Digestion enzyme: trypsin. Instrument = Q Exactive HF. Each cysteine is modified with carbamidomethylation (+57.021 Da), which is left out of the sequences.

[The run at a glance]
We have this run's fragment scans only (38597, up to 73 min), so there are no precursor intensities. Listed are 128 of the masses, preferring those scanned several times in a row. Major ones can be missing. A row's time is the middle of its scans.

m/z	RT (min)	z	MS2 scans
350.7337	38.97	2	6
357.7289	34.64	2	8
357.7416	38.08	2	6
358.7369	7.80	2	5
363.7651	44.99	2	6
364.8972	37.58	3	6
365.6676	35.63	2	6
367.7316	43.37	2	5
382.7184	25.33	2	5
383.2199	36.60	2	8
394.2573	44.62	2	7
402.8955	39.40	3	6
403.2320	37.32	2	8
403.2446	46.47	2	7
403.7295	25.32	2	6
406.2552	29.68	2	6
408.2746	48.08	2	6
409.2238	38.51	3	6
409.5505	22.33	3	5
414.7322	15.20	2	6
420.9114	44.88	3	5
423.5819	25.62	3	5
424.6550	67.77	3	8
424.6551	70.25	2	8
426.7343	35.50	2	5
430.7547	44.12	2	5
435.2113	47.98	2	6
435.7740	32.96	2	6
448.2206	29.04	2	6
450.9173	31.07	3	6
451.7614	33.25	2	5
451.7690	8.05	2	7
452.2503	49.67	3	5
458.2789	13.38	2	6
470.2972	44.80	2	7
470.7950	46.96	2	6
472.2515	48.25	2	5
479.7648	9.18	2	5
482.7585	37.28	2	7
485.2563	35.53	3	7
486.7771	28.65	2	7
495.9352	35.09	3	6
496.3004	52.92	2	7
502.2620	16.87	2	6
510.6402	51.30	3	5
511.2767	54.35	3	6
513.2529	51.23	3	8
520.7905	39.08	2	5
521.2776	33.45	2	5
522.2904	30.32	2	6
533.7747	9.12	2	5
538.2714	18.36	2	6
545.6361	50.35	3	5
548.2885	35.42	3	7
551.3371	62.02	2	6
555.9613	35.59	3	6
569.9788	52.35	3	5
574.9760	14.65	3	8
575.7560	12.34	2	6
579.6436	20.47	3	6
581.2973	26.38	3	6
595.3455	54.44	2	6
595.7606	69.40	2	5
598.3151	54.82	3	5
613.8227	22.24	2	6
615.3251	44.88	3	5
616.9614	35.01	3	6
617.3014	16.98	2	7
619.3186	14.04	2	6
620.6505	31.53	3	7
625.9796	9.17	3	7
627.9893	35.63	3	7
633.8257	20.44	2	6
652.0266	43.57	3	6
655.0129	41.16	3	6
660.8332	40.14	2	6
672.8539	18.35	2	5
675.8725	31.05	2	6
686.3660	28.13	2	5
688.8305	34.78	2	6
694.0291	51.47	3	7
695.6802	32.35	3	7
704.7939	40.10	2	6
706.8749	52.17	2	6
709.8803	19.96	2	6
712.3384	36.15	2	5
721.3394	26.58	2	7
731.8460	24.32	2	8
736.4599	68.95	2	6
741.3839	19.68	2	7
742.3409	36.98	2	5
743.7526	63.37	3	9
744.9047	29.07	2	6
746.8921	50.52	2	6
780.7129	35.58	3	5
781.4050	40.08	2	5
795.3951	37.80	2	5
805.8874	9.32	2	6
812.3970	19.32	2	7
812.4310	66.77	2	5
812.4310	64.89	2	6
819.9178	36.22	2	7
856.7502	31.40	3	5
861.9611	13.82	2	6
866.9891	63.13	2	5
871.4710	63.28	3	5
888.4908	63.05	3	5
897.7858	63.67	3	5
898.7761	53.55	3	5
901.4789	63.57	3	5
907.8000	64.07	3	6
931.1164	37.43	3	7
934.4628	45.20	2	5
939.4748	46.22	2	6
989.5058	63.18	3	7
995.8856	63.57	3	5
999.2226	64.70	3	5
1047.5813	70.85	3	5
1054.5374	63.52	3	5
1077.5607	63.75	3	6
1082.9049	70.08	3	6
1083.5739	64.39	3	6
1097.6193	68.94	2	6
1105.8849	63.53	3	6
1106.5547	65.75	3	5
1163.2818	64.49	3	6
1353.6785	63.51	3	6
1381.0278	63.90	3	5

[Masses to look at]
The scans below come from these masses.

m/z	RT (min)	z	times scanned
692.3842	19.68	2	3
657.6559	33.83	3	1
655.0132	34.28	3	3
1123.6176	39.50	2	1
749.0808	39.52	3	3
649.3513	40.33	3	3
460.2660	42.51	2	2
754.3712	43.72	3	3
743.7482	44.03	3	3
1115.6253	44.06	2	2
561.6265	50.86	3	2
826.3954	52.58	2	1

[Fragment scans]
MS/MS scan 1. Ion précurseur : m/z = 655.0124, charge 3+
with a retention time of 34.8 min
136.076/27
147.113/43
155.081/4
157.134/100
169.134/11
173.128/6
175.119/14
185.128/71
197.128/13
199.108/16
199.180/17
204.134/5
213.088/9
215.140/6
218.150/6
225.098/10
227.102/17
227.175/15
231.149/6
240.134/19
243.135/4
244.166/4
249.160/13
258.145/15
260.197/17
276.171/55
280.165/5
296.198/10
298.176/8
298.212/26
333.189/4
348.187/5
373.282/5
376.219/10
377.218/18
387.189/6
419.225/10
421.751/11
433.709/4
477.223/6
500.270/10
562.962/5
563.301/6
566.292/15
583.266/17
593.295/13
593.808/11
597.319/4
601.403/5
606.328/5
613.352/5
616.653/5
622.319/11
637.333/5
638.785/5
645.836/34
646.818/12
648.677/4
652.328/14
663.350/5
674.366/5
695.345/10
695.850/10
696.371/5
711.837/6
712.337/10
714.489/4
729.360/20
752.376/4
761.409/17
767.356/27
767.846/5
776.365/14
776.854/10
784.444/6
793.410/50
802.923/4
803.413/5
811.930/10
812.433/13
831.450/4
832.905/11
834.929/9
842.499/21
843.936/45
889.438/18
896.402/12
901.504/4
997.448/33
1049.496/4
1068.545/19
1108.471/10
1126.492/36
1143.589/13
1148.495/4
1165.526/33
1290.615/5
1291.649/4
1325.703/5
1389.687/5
Match: FKTPVVM[+15.9949]GDEPDKEILK via the M+1 peak - 99%
Fragment matches:
147.11 → y1
260.20 → y2
373.28 → y3
842.50 → y7
421.75 → y7++
1143.59 → y10
1290.62 → y11
1389.69 → y12
695.35 → y12++
793.41 → y14++
843.94 → y15++
562.96 → y15+++
276.17 → b2
377.22 → b3
1068.55 → y9-H2O
563.30 → y10-H2O++
663.35 → y12-CH4SO++
761.41 → y14-CH4SO++
811.93 → y15-CH4SO++
834.93 → y15-H2O++
648.68 → prec-H2O+++
280.17 → int(TPV-H2O)
296.20 → int(PVV)
298.18 → int(TPV)
695.85 → y12++ isotope
812.43 → y15-CH4SO++ isotope

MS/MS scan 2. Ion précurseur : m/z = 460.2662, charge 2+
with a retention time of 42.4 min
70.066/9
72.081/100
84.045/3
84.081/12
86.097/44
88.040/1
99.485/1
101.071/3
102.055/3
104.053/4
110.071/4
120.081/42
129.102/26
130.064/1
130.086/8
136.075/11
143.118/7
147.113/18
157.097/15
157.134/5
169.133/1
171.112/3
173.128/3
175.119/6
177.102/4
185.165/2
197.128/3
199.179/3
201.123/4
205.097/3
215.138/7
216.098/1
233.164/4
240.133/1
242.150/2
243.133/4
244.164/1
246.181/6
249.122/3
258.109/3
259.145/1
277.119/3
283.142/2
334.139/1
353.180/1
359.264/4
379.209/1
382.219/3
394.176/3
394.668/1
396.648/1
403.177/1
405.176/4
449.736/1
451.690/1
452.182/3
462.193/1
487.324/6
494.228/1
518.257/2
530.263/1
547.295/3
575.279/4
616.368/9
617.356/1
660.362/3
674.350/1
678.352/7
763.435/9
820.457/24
Match: VGFEQLVK - 99%
Fragment matches:
147.11 → y1
246.18 → y2
359.26 → y3
487.32 → y4
244.16 → y4++
616.37 → y5
763.44 → y6
382.22 → y6++
820.46 → y7
157.10 → b2
674.35 → b6
130.09 → y1-NH3
129.10 → a2
177.10 → int(GF-CO)
205.10 → int(GF)
242.15 → int(QL)
249.12 → int(FE-CO)
258.11 → int(EQ)
277.12 → int(FE)
334.14 → int(GFE)
405.18 → int(FEQ)
518.26 → int(FEQL)
72.08 → immonium V
84.05 → immonium E-H2O
84.08 → immonium K-NH3
86.10 → immonium L/I
101.07 → immonium Q
102.06 → immonium E
120.08 → immonium F

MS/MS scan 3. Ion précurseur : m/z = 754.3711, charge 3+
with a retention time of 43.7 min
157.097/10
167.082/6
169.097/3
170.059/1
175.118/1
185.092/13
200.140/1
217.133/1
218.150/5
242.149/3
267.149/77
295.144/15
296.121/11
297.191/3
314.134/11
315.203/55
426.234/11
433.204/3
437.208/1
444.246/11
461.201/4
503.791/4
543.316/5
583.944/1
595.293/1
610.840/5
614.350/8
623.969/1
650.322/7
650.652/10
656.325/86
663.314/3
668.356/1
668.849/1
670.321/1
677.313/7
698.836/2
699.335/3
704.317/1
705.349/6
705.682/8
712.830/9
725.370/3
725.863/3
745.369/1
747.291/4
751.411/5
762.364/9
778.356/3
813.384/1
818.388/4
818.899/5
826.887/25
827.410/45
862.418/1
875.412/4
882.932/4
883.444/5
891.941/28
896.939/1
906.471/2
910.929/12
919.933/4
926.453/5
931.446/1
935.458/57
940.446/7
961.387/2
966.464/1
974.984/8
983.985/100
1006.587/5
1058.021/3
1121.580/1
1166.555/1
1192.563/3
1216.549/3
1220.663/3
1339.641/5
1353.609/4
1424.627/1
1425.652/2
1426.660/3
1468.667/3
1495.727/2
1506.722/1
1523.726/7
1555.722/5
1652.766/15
Match: FFPSEFGNDVDRVHAVEPAK - 99%
Fragment matches:
218.15 → y2
315.20 → y3
444.25 → y4
543.32 → y5
614.35 → y6
751.41 → y7
1006.59 → y9
503.79 → y9++
1220.66 → y11
610.84 → y11++
668.36 → y12++
725.37 → y13++
891.94 → y16++
935.46 → y17++
983.99 → y18++
656.33 → y18+++
705.35 → y19+++
295.14 → b2
200.14 → y2-H2O
297.19 → y3-H2O
426.23 → y4-H2O
745.37 → y14-NH3++
818.90 → y15-NH3++
882.93 → y16-H2O++
926.45 → y17-H2O++
974.98 → y18-H2O++
267.15 → a2
157.10 → int(PS-CO)
167.08 → int(PS-H2O)
169.10 → int(PA)
185.09 → int(PS)
314.13 → int(PSE)
461.20 → int(FPSE)
705.68 → y19+++ isotope

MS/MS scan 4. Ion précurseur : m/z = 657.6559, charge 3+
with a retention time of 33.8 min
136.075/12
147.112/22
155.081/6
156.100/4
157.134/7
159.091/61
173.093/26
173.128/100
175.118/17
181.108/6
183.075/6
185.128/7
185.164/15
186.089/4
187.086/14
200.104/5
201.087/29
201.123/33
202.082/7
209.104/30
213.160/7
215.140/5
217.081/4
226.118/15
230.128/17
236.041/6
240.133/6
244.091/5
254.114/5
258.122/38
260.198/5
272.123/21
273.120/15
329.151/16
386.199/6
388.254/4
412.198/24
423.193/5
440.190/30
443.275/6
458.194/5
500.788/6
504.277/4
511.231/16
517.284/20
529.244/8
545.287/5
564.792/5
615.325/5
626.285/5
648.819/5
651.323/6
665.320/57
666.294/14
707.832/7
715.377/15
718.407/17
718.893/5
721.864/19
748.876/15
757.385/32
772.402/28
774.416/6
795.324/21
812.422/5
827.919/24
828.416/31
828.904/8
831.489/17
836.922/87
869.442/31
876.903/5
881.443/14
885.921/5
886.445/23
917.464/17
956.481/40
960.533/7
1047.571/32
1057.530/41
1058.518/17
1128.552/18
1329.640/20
Match: EAAWAISNATSGGTHEQIK - 99%
Fragment matches:
147.11 → y1
260.20 → y2
388.25 → y3
812.42 → y7
869.44 → y8
956.48 → y9
1057.53 → y10
1128.55 → y11
564.79 → y11++
1329.64 → y13
665.32 → y13++
721.86 → y14++
757.39 → y15++
201.09 → b2
272.12 → b3
529.24 → b5
748.88 → y15-NH3++
183.08 → b2-H2O
254.11 → b3-H2O
440.19 → b4-H2O
511.23 → b5-H2O
173.09 → a2
202.08 → int(SGG)
273.12 → int(SNA)
386.20 → int(AISN)
159.09 → immonium W

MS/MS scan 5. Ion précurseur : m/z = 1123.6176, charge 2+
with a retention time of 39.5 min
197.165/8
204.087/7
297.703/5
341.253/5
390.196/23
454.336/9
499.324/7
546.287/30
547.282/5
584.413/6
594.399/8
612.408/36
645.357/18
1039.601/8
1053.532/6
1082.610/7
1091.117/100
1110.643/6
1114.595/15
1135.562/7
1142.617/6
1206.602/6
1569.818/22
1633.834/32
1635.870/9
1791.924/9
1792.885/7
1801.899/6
Match: KVIISAPSKDAPM[+15.9949]FVVGVNEK via the M+1 peak - 90%
Fragment matches:
390.20 → y3
546.29 → y5
645.36 → y6
1135.56 → y10
1206.60 → y11
1633.83 → y15
1791.92 → y17
341.25 → b3
454.34 → b4
612.41 → b6
1039.60 → b10
1110.64 → b11
1142.62 → y11-CH4SO
1569.82 → y15-CH4SO
594.40 → b6-H2O
584.41 → a6
1091.12 → prec-CH4SO++
1114.60 → prec-NH3++

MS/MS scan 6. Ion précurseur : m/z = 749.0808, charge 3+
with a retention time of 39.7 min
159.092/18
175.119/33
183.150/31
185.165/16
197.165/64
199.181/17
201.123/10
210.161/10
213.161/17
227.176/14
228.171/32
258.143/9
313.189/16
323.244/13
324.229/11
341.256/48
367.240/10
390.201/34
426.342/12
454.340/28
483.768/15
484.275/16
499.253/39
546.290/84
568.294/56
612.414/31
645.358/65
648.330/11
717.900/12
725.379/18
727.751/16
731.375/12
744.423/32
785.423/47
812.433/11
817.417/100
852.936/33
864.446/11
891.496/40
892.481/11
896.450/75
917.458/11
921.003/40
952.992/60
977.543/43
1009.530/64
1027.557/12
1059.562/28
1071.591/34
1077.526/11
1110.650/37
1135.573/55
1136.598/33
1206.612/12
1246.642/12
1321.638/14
Match: KVIISAPSKDAPM[+15.9949]FVVGVNEK - 99%
Fragment matches:
390.20 → y3
546.29 → y5
645.36 → y6
744.42 → y7
891.50 → y8
1135.57 → y10
568.29 → y10++
1206.61 → y11
1321.64 → y12
725.38 → y13++
817.42 → y15++
852.94 → y16++
896.45 → y17++
952.99 → y18++
1009.53 → y19++
228.17 → b2
341.26 → b3
454.34 → b4
612.41 → b6
1110.65 → b11
258.14 → y2-H2O
1071.59 → y10-CH4SO
785.42 → y15-CH4SO++
977.54 → y19-CH4SO++
210.16 → b2-H2O
323.24 → b3-H2O
324.23 → b3-NH3
426.34 → a4
727.75 → prec-CH4SO+++
185.17 → int(VI-CO)
199.18 → int(II-CO)
201.12 → int(IS)
213.16 → int(VI)
227.18 → int(II)
313.19 → int(PSK)
499.25 → int(PSKDA)

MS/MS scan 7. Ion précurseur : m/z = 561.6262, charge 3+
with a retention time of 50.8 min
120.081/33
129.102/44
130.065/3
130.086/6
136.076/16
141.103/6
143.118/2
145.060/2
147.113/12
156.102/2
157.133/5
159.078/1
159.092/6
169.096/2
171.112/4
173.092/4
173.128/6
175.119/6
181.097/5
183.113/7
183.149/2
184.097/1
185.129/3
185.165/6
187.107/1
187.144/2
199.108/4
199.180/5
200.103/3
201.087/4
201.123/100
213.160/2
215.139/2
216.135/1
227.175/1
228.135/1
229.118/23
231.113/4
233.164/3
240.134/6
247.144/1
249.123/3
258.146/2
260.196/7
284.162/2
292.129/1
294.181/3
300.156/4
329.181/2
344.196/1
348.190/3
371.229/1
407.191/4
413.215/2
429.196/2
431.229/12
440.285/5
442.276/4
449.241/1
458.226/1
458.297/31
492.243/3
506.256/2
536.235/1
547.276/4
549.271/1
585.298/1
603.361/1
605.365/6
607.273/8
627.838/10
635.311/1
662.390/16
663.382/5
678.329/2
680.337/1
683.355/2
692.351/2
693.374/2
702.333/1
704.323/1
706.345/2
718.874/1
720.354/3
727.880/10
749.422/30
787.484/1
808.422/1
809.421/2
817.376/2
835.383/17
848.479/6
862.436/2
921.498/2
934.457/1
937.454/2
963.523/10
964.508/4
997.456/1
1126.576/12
Match: DLAEKYDVSGFPTLK - 99%
Fragment matches:
147.11 → y1
260.20 → y2
458.30 → y4
605.37 → y5
662.39 → y6
749.42 → y7
848.48 → y8
963.52 → y9
1126.58 → y10
627.84 → y11++
692.35 → y12++
727.88 → y13++
229.12 → b2
300.16 → b3
429.20 → b4
720.35 → b6
835.38 → b7
934.46 → b8
129.10 → y1-H2O
130.09 → y1-NH3
440.29 → y4-H2O
294.18 → y5-H2O++
683.36 → y12-H2O++
718.87 → y13-H2O++
817.38 → b7-H2O
201.12 → a2
145.06 → int(SG)
157.13 → int(LA-CO)
169.10 → int(VS-H2O)
171.11 → int(PT-CO)
173.09 → int(AE-CO)
181.10 → int(PT-H2O)
185.13 → int(LA)
187.11 → int(VS)
187.14 → int(TL-CO)
199.11 → int(PT)
201.09 → int(AE)
215.14 → int(TL)
240.13 → int(EK-H2O)
258.15 → int(EK)
292.13 → int(SGF)
329.18 → int(AEK)
407.19 → int(KYD)
492.24 → int(AEKY)
536.24 → int(EKYD)
120.08 → immonium F
136.08 → immonium Y

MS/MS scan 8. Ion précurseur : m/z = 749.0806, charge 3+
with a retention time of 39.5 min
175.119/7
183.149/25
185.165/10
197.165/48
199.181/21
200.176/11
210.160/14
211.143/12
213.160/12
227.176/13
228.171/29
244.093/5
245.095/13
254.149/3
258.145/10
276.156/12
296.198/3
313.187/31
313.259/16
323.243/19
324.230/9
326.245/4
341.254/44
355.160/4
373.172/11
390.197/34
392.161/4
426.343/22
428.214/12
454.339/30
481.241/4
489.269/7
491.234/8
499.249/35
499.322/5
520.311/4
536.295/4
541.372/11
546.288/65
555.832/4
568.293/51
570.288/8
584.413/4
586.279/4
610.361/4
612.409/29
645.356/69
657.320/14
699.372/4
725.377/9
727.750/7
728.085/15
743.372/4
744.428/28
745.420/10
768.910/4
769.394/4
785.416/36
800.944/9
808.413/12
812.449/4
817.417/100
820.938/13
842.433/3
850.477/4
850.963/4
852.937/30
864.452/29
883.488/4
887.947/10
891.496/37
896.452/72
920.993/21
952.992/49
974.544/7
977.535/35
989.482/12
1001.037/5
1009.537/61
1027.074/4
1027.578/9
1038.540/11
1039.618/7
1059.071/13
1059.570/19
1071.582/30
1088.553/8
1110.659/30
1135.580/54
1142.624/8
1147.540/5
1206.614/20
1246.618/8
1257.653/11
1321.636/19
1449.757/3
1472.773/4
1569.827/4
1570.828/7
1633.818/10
Same precursor as scan 6 and at about the same time. The peaks in common include scan 6's y11, y12, y13++, y15++, y16++, y17++, y18++ and y19++.
Match: KVIISAPSKDAPM[+15.9949]FVVGVNEK - 99%
Fragment matches:
276.16 → y2
390.20 → y3
489.27 → y4
546.29 → y5
645.36 → y6
744.43 → y7
891.50 → y8
1038.54 → y9
1135.58 → y10
568.29 → y10++
1206.61 → y11
1321.64 → y12
1449.76 → y13
725.38 → y13++
1633.82 → y15
817.42 → y15++
852.94 → y16++
896.45 → y17++
952.99 → y18++
1009.54 → y19++
1059.07 → y20++
228.17 → b2
341.25 → b3
454.34 → b4
541.37 → b5
612.41 → b6
1039.62 → b10
520.31 → b10++
1110.66 → b11
555.83 → b11++
800.94 → b15++
850.48 → b16++
258.15 → y2-H2O
373.17 → y3-NH3
1071.58 → y10-CH4SO
536.30 → y10-CH4SO++
1142.62 → y11-CH4SO
1257.65 → y12-CH4SO
1472.77 → y14-CH4SO
1569.83 → y15-CH4SO
785.42 → y15-CH4SO++
808.41 → y15-H2O++
820.94 → y16-CH4SO++
864.45 → y17-CH4SO++
887.95 → y17-NH3++
920.99 → y18-CH4SO++
977.54 → y19-CH4SO++
1027.07 → y20-CH4SO++
210.16 → b2-H2O
211.14 → b2-NH3
323.24 → b3-H2O
324.23 → b3-NH3
200.18 → a2
313.26 → a3
426.34 → a4
584.41 → a6
727.75 → prec-CH4SO+++
185.17 → int(VI-CO)
199.18 → int(II-CO)
213.16 → int(VI)
227.18 → int(II)
244.09 → int(NE)
245.10 → int(PM[+15.9949])
313.19 → int(PSK)
326.25 → int(VII)
428.21 → int(PSKD)
491.23 → int(PM[+15.9949]FV)
499.25 → int(PSKDA)
728.09 → prec-CH4SO+++ isotope
1027.58 → y20-CH4SO++ isotope
1059.57 → y20++ isotope

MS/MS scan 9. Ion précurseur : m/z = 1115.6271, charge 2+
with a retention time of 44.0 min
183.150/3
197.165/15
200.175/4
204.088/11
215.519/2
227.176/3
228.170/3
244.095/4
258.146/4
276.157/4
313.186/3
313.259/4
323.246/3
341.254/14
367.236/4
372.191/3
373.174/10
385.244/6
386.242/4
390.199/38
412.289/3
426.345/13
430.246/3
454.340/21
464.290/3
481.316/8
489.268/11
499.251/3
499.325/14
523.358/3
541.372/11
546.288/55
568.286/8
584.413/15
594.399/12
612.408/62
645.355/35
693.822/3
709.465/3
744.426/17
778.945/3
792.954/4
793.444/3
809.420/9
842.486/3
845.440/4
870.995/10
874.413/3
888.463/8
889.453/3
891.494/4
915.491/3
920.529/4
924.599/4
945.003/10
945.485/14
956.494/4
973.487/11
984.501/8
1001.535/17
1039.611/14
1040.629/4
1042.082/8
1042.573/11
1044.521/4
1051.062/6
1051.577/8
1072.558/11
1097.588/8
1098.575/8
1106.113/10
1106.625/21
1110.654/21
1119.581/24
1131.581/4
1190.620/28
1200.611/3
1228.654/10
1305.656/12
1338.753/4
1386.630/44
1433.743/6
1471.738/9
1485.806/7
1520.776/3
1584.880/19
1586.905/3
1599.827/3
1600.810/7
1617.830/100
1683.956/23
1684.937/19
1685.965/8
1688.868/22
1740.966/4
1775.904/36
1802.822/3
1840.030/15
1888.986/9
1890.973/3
Match: KVIISAPSKDAPMFVVGVNEK via the M+1 peak - 99%
Fragment matches:
276.16 → y2
390.20 → y3
489.27 → y4
546.29 → y5
645.36 → y6
744.43 → y7
891.49 → y8
1119.58 → y10
1190.62 → y11
1305.66 → y12
1433.74 → y13
1520.78 → y14
1617.83 → y15
809.42 → y15++
1688.87 → y16
1775.90 → y17
888.46 → y17++
1888.99 → y18
945.00 → y18++
1001.54 → y19++
1051.06 → y20++
228.17 → b2
341.25 → b3
454.34 → b4
541.37 → b5
612.41 → b6
709.47 → b7
924.60 → b9
1039.61 → b10
1110.65 → b11
1338.75 → b13
1485.81 → b14
1584.88 → b15
792.95 → b15++
1683.96 → b16
842.49 → b16++
1740.97 → b17
871.00 → b17++
1840.03 → b18
920.53 → b18++
1042.08 → b20++
258.15 → y2-H2O
372.19 → y3-H2O
373.17 → y3-NH3
1599.83 → y15-H2O
1600.81 → y15-NH3
1042.57 → y20-NH3++
323.25 → b3-H2O
523.36 → b5-H2O
594.40 → b6-H2O
200.18 → a2
313.26 → a3
426.35 → a4
584.41 → a6
1106.11 → prec-H2O++
1106.63 → prec-NH3++
227.18 → int(II)
244.10 → int(NE)
313.19 → int(PSK)
385.24 → int(IISA)
499.25 → int(PSKDA)

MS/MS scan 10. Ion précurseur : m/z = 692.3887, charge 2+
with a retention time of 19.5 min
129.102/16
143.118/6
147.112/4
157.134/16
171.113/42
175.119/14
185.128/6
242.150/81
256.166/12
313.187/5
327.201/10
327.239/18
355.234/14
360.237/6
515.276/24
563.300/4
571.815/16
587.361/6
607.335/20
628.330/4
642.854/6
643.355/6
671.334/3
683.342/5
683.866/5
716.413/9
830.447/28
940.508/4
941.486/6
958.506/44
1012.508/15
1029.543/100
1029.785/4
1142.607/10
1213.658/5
Match: VAAIAQNENLGKR - 99%
Fragment matches:
175.12 → y1
360.24 → y3
587.36 → y5
830.45 → y7
958.51 → y8
1029.54 → y9
515.28 → y9++
571.82 → y10++
1213.66 → y11
607.34 → y11++
642.85 → y12++
171.11 → b2
242.15 → b3
355.23 → b4
941.49 → y8-NH3
1012.51 → y9-NH3
563.30 → y10-NH3++
143.12 → a2
327.24 → a4
157.13 → int(AI-CO)
185.13 → int(AI)
256.17 → int(AAI)
313.19 → int(IAQ)
327.20 → int(AAIA)
643.36 → y12++ isotope

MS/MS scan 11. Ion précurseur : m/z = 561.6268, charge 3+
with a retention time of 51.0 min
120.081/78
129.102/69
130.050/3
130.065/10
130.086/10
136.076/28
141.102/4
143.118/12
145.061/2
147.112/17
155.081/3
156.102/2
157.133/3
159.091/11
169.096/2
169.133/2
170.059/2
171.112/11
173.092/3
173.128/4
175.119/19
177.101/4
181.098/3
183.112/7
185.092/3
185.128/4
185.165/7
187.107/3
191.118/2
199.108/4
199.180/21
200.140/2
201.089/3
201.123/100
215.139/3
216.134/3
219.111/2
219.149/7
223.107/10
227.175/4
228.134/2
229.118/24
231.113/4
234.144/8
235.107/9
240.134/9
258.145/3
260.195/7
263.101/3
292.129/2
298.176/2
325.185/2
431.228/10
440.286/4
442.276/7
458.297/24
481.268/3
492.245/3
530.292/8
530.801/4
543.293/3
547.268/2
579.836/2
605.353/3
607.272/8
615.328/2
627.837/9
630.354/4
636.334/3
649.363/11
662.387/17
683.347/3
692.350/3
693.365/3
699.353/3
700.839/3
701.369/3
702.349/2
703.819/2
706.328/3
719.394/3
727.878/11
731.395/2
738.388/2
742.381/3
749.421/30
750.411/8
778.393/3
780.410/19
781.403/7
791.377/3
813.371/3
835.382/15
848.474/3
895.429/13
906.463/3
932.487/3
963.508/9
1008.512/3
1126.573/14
The same precursor as scan 7 and at about the same time. Recurring here: scan 7's y6, y7, y8, y9, y10, y11++, y12++ and y13++.
Match: DLAEKYDVSGFPTLK - 99%
Fragment matches:
147.11 → y1
260.20 → y2
458.30 → y4
662.39 → y6
749.42 → y7
848.47 → y8
963.51 → y9
1126.57 → y10
627.84 → y11++
692.35 → y12++
727.88 → y13++
229.12 → b2
835.38 → b7
129.10 → y1-H2O
130.09 → y1-NH3
440.29 → y4-H2O
683.35 → y12-H2O++
702.35 → b6-H2O
703.82 → b13-NH3++
201.12 → a2
145.06 → int(SG)
157.13 → int(LA-CO)
169.10 → int(VS-H2O)
171.11 → int(PT-CO)
181.10 → int(PT-H2O)
185.13 → int(LA)
187.11 → int(VS)
199.11 → int(PT)
215.14 → int(TL)
240.13 → int(EK-H2O)
258.15 → int(EK)
292.13 → int(SGF)
492.25 → int(AEKY)
120.08 → immonium F
136.08 → immonium Y

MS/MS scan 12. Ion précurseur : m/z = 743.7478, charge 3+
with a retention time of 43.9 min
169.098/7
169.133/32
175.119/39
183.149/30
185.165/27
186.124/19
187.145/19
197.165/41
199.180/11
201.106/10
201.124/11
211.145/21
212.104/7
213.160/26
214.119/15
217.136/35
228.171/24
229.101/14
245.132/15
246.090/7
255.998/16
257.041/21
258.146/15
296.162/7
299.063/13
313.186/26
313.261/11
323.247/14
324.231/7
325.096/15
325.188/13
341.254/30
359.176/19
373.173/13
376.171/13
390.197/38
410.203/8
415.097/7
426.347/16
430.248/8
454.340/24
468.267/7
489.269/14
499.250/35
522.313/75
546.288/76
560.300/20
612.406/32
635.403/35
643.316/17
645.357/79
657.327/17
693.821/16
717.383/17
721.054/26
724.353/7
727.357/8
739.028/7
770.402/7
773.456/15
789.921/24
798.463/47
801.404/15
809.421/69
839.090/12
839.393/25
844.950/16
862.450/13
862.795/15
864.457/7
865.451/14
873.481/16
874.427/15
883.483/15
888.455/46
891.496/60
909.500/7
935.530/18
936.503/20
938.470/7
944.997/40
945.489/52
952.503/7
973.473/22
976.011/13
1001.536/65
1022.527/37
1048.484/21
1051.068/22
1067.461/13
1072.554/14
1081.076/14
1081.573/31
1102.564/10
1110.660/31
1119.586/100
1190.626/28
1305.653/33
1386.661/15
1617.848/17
Compared with scan 8, the neutral mass is about 16.00 Da lighter. Shared peaks include scan 8's b4, b6, b11, y3, y4, y5, y6 and y8. Moved by the same mass, divided by the ion's charge: scan 8's y9 to 1022.53, y10 to 1119.59, y10++ to 560.30, y11 to 1190.63, y12 to 1305.65.
Match: KVIISAPSKDAPMFVVGVNEK - 99%
Fragment matches:
390.20 → y3
489.27 → y4
245.13 → y4++
546.29 → y5
645.36 → y6
891.50 → y8
1022.53 → y9
1119.59 → y10
560.30 → y10++
1190.63 → y11
1305.65 → y12
717.38 → y13++
1617.85 → y15
809.42 → y15++
844.95 → y16++
888.46 → y17++
945.00 → y18++
1001.54 → y19++
1051.07 → y20++
228.17 → b2
341.25 → b3
454.34 → b4
612.41 → b6
1110.66 → b11
258.15 → y2-H2O
373.17 → y3-NH3
873.48 → y8-H2O
1102.56 → y10-NH3
211.15 → b2-NH3
323.25 → b3-H2O
324.23 → b3-NH3
313.26 → a3
426.35 → a4
169.10 → int(AP)
185.17 → int(VI-CO)
186.12 → int(VN-CO)
201.11 → int(PM-CO)
201.12 → int(IS)
213.16 → int(VI)
214.12 → int(VN)
229.10 → int(PM)
313.19 → int(PSK)
376.17 → int(PMF)
499.25 → int(PSKDA)

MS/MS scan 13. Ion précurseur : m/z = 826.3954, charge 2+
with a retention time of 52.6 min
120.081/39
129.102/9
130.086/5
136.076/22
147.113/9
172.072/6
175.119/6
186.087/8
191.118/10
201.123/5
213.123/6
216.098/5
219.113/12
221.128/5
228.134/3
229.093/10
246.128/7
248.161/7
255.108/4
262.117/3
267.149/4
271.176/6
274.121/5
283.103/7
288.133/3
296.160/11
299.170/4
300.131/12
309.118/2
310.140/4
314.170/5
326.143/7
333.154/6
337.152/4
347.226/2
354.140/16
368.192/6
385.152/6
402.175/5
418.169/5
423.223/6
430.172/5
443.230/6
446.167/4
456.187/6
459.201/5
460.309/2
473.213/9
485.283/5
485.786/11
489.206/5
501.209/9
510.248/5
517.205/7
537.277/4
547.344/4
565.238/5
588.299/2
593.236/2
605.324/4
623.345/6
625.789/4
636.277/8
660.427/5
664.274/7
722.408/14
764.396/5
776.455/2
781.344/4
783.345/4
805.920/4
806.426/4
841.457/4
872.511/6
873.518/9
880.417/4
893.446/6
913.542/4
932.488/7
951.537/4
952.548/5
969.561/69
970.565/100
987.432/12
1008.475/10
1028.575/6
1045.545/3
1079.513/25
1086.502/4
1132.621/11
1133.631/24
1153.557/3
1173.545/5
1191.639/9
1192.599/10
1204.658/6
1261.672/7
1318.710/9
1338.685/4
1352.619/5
Match: AGGICIADEVQSGFAR via the M+1 peak - 90%
Fragment matches:
175.12 → y1
537.28 → y5
764.40 → y7
893.45 → y8
1008.48 → y9
1079.51 → y10
1192.60 → y11
1352.62 → y12
186.09 → b3
299.17 → b4
459.20 → b5
271.18 → a4
120.08 → immonium F

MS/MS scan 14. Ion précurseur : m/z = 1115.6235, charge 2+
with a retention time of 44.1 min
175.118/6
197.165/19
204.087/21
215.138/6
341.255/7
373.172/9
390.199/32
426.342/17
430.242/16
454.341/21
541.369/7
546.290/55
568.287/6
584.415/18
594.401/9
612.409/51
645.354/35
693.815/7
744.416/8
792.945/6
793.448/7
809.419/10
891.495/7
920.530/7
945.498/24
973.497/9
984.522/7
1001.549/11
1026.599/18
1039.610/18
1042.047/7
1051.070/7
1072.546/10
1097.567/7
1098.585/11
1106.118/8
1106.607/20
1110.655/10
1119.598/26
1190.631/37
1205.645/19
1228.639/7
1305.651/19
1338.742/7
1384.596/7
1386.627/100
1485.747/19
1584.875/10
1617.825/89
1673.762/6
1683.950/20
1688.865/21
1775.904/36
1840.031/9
Match: KVIISAPSKDAPMFVVGVNEK via the M+1 peak - 99%
Fragment matches:
390.20 → y3
546.29 → y5
645.35 → y6
744.42 → y7
891.50 → y8
1119.60 → y10
1190.63 → y11
1305.65 → y12
1617.83 → y15
809.42 → y15++
1688.87 → y16
1775.90 → y17
1001.55 → y19++
1051.07 → y20++
341.26 → b3
454.34 → b4
541.37 → b5
612.41 → b6
1039.61 → b10
1110.66 → b11
1338.74 → b13
1584.88 → b15
792.95 → b15++
1683.95 → b16
1840.03 → b18
920.53 → b18++
373.17 → y3-NH3
594.40 → b6-H2O
426.34 → a4
584.42 → a6
1106.12 → prec-H2O++
1106.61 → prec-NH3++
793.45 → b15++ isotope

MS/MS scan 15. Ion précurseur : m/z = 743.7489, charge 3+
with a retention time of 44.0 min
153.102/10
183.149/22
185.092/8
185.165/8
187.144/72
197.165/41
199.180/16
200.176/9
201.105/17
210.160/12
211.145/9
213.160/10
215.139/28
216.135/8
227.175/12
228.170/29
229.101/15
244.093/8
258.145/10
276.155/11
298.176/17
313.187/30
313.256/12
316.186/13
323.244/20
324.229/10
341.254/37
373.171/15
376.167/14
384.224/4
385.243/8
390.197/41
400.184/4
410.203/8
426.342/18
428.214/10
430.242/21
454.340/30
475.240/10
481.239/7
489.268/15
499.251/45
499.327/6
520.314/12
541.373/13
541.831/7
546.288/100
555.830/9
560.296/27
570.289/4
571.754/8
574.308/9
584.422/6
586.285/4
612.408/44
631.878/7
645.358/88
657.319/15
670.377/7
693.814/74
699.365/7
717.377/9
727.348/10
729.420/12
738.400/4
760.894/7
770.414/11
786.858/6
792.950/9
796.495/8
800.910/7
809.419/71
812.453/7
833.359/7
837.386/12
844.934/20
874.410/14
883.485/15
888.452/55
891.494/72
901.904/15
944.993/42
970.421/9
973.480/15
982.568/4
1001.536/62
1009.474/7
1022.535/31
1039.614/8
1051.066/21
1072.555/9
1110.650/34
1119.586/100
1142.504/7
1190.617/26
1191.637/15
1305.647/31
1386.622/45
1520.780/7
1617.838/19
The same precursor as scan 12 and at about the same time. Recurring here: that scan's y13++, y15, y15++, y16++, y17++, y18++, y19++ and y20++.
Match: KVIISAPSKDAPMFVVGVNEK - 99%
Fragment matches:
276.16 → y2
390.20 → y3
489.27 → y4
546.29 → y5
645.36 → y6
891.49 → y8
1022.54 → y9
1119.59 → y10
560.30 → y10++
1190.62 → y11
1305.65 → y12
717.38 → y13++
1520.78 → y14
760.89 → y14++
1617.84 → y15
809.42 → y15++
844.93 → y16++
888.45 → y17++
944.99 → y18++
1001.54 → y19++
1051.07 → y20++
228.17 → b2
341.25 → b3
454.34 → b4
541.37 → b5
612.41 → b6
796.50 → b8
1039.61 → b10
520.31 → b10++
1110.65 → b11
555.83 → b11++
792.95 → b15++
258.15 → y2-H2O
373.17 → y3-NH3
800.91 → y15-NH3++
210.16 → b2-H2O
211.15 → b2-NH3
323.24 → b3-H2O
324.23 → b3-NH3
200.18 → a2
313.26 → a3
426.34 → a4
185.09 → int(PS)
185.17 → int(VI-CO)
199.18 → int(II-CO)
201.11 → int(PM-CO)
213.16 → int(VI)
216.14 → int(SK)
227.18 → int(II)
229.10 → int(PM)
244.09 → int(NE)
313.19 → int(PSK)
376.17 → int(PMF)
384.22 → int(APSK)
385.24 → int(IISA)
400.18 → int(GVNE)
428.21 → int(PSKD)
475.24 → int(PMFV)
499.25 → int(PSKDA)
574.31 → int(PMFVV)

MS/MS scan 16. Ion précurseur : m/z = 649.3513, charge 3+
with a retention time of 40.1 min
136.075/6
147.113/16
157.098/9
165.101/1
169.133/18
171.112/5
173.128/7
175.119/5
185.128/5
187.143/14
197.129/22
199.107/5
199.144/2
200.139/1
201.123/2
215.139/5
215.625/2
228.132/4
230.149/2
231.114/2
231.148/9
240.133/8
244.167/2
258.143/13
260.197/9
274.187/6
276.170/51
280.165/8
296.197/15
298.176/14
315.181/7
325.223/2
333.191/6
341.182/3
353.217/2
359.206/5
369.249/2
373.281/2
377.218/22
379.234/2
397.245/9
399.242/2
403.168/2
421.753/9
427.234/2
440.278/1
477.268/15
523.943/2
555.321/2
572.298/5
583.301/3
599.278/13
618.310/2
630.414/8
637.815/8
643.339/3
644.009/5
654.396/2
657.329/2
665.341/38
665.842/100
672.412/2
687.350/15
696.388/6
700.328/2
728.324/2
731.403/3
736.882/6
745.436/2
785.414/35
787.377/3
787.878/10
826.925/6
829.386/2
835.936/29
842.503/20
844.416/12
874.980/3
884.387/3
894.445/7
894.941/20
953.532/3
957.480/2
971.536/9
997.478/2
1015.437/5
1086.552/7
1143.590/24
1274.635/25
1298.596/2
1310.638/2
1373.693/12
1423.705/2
Match: FKTPVVMGDEPDKEILK - 99%
Fragment matches:
147.11 → y1
260.20 → y2
373.28 → y3
187.14 → y3++
630.41 → y5
745.44 → y6
842.50 → y7
421.75 → y7++
971.54 → y8
1086.55 → y9
1143.59 → y10
572.30 → y10++
1274.64 → y11
637.82 → y11++
1373.69 → y12
687.35 → y12++
736.88 → y13++
785.41 → y14++
523.94 → y14+++
835.94 → y15++
276.17 → b2
377.22 → b3
672.41 → b6
787.38 → b14++
953.53 → y8-H2O
477.27 → y8-H2O++
826.93 → y15-H2O++
359.21 → b3-H2O
555.32 → b5-H2O
654.40 → b6-H2O
957.48 → b9-H2O
1298.60 → b12-H2O
643.34 → prec-H2O+++
169.13 → int(PV-CO)
171.11 → int(TP-CO)
197.13 → int(PV)
199.11 → int(TP)
199.14 → int(VV)
230.15 → int(KT)
231.11 → int(VM)
240.13 → int(KE-H2O)
258.14 → int(KE)
280.17 → int(TPV-H2O)
296.20 → int(PVV)
298.18 → int(TPV)
341.18 → int(PDK)
397.25 → int(TPVV)
427.23 → int(PVVM)
696.39 → int(PDKEIL)

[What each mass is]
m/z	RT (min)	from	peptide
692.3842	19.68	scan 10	VAAIAQNENLGKR
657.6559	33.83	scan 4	EAAWAISNATSGGTHEQIK
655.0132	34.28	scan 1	FKTPVVM[+15.9949]GDEPDKEILK via the M+1 peak
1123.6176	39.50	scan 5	KVIISAPSKDAPM[+15.9949]FVVGVNEK via the M+1 peak
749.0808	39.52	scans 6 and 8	KVIISAPSKDAPM[+15.9949]FVVGVNEK
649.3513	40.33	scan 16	FKTPVVMGDEPDKEILK
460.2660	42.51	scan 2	VGFEQLVK
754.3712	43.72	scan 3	FFPSEFGNDVDRVHAVEPAK
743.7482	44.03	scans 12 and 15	KVIISAPSKDAPMFVVGVNEK
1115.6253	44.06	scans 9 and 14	KVIISAPSKDAPMFVVGVNEK via the M+1 peak
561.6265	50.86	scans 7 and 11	DLAEKYDVSGFPTLK
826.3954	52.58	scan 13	AGGICIADEVQSGFAR via the M+1 peak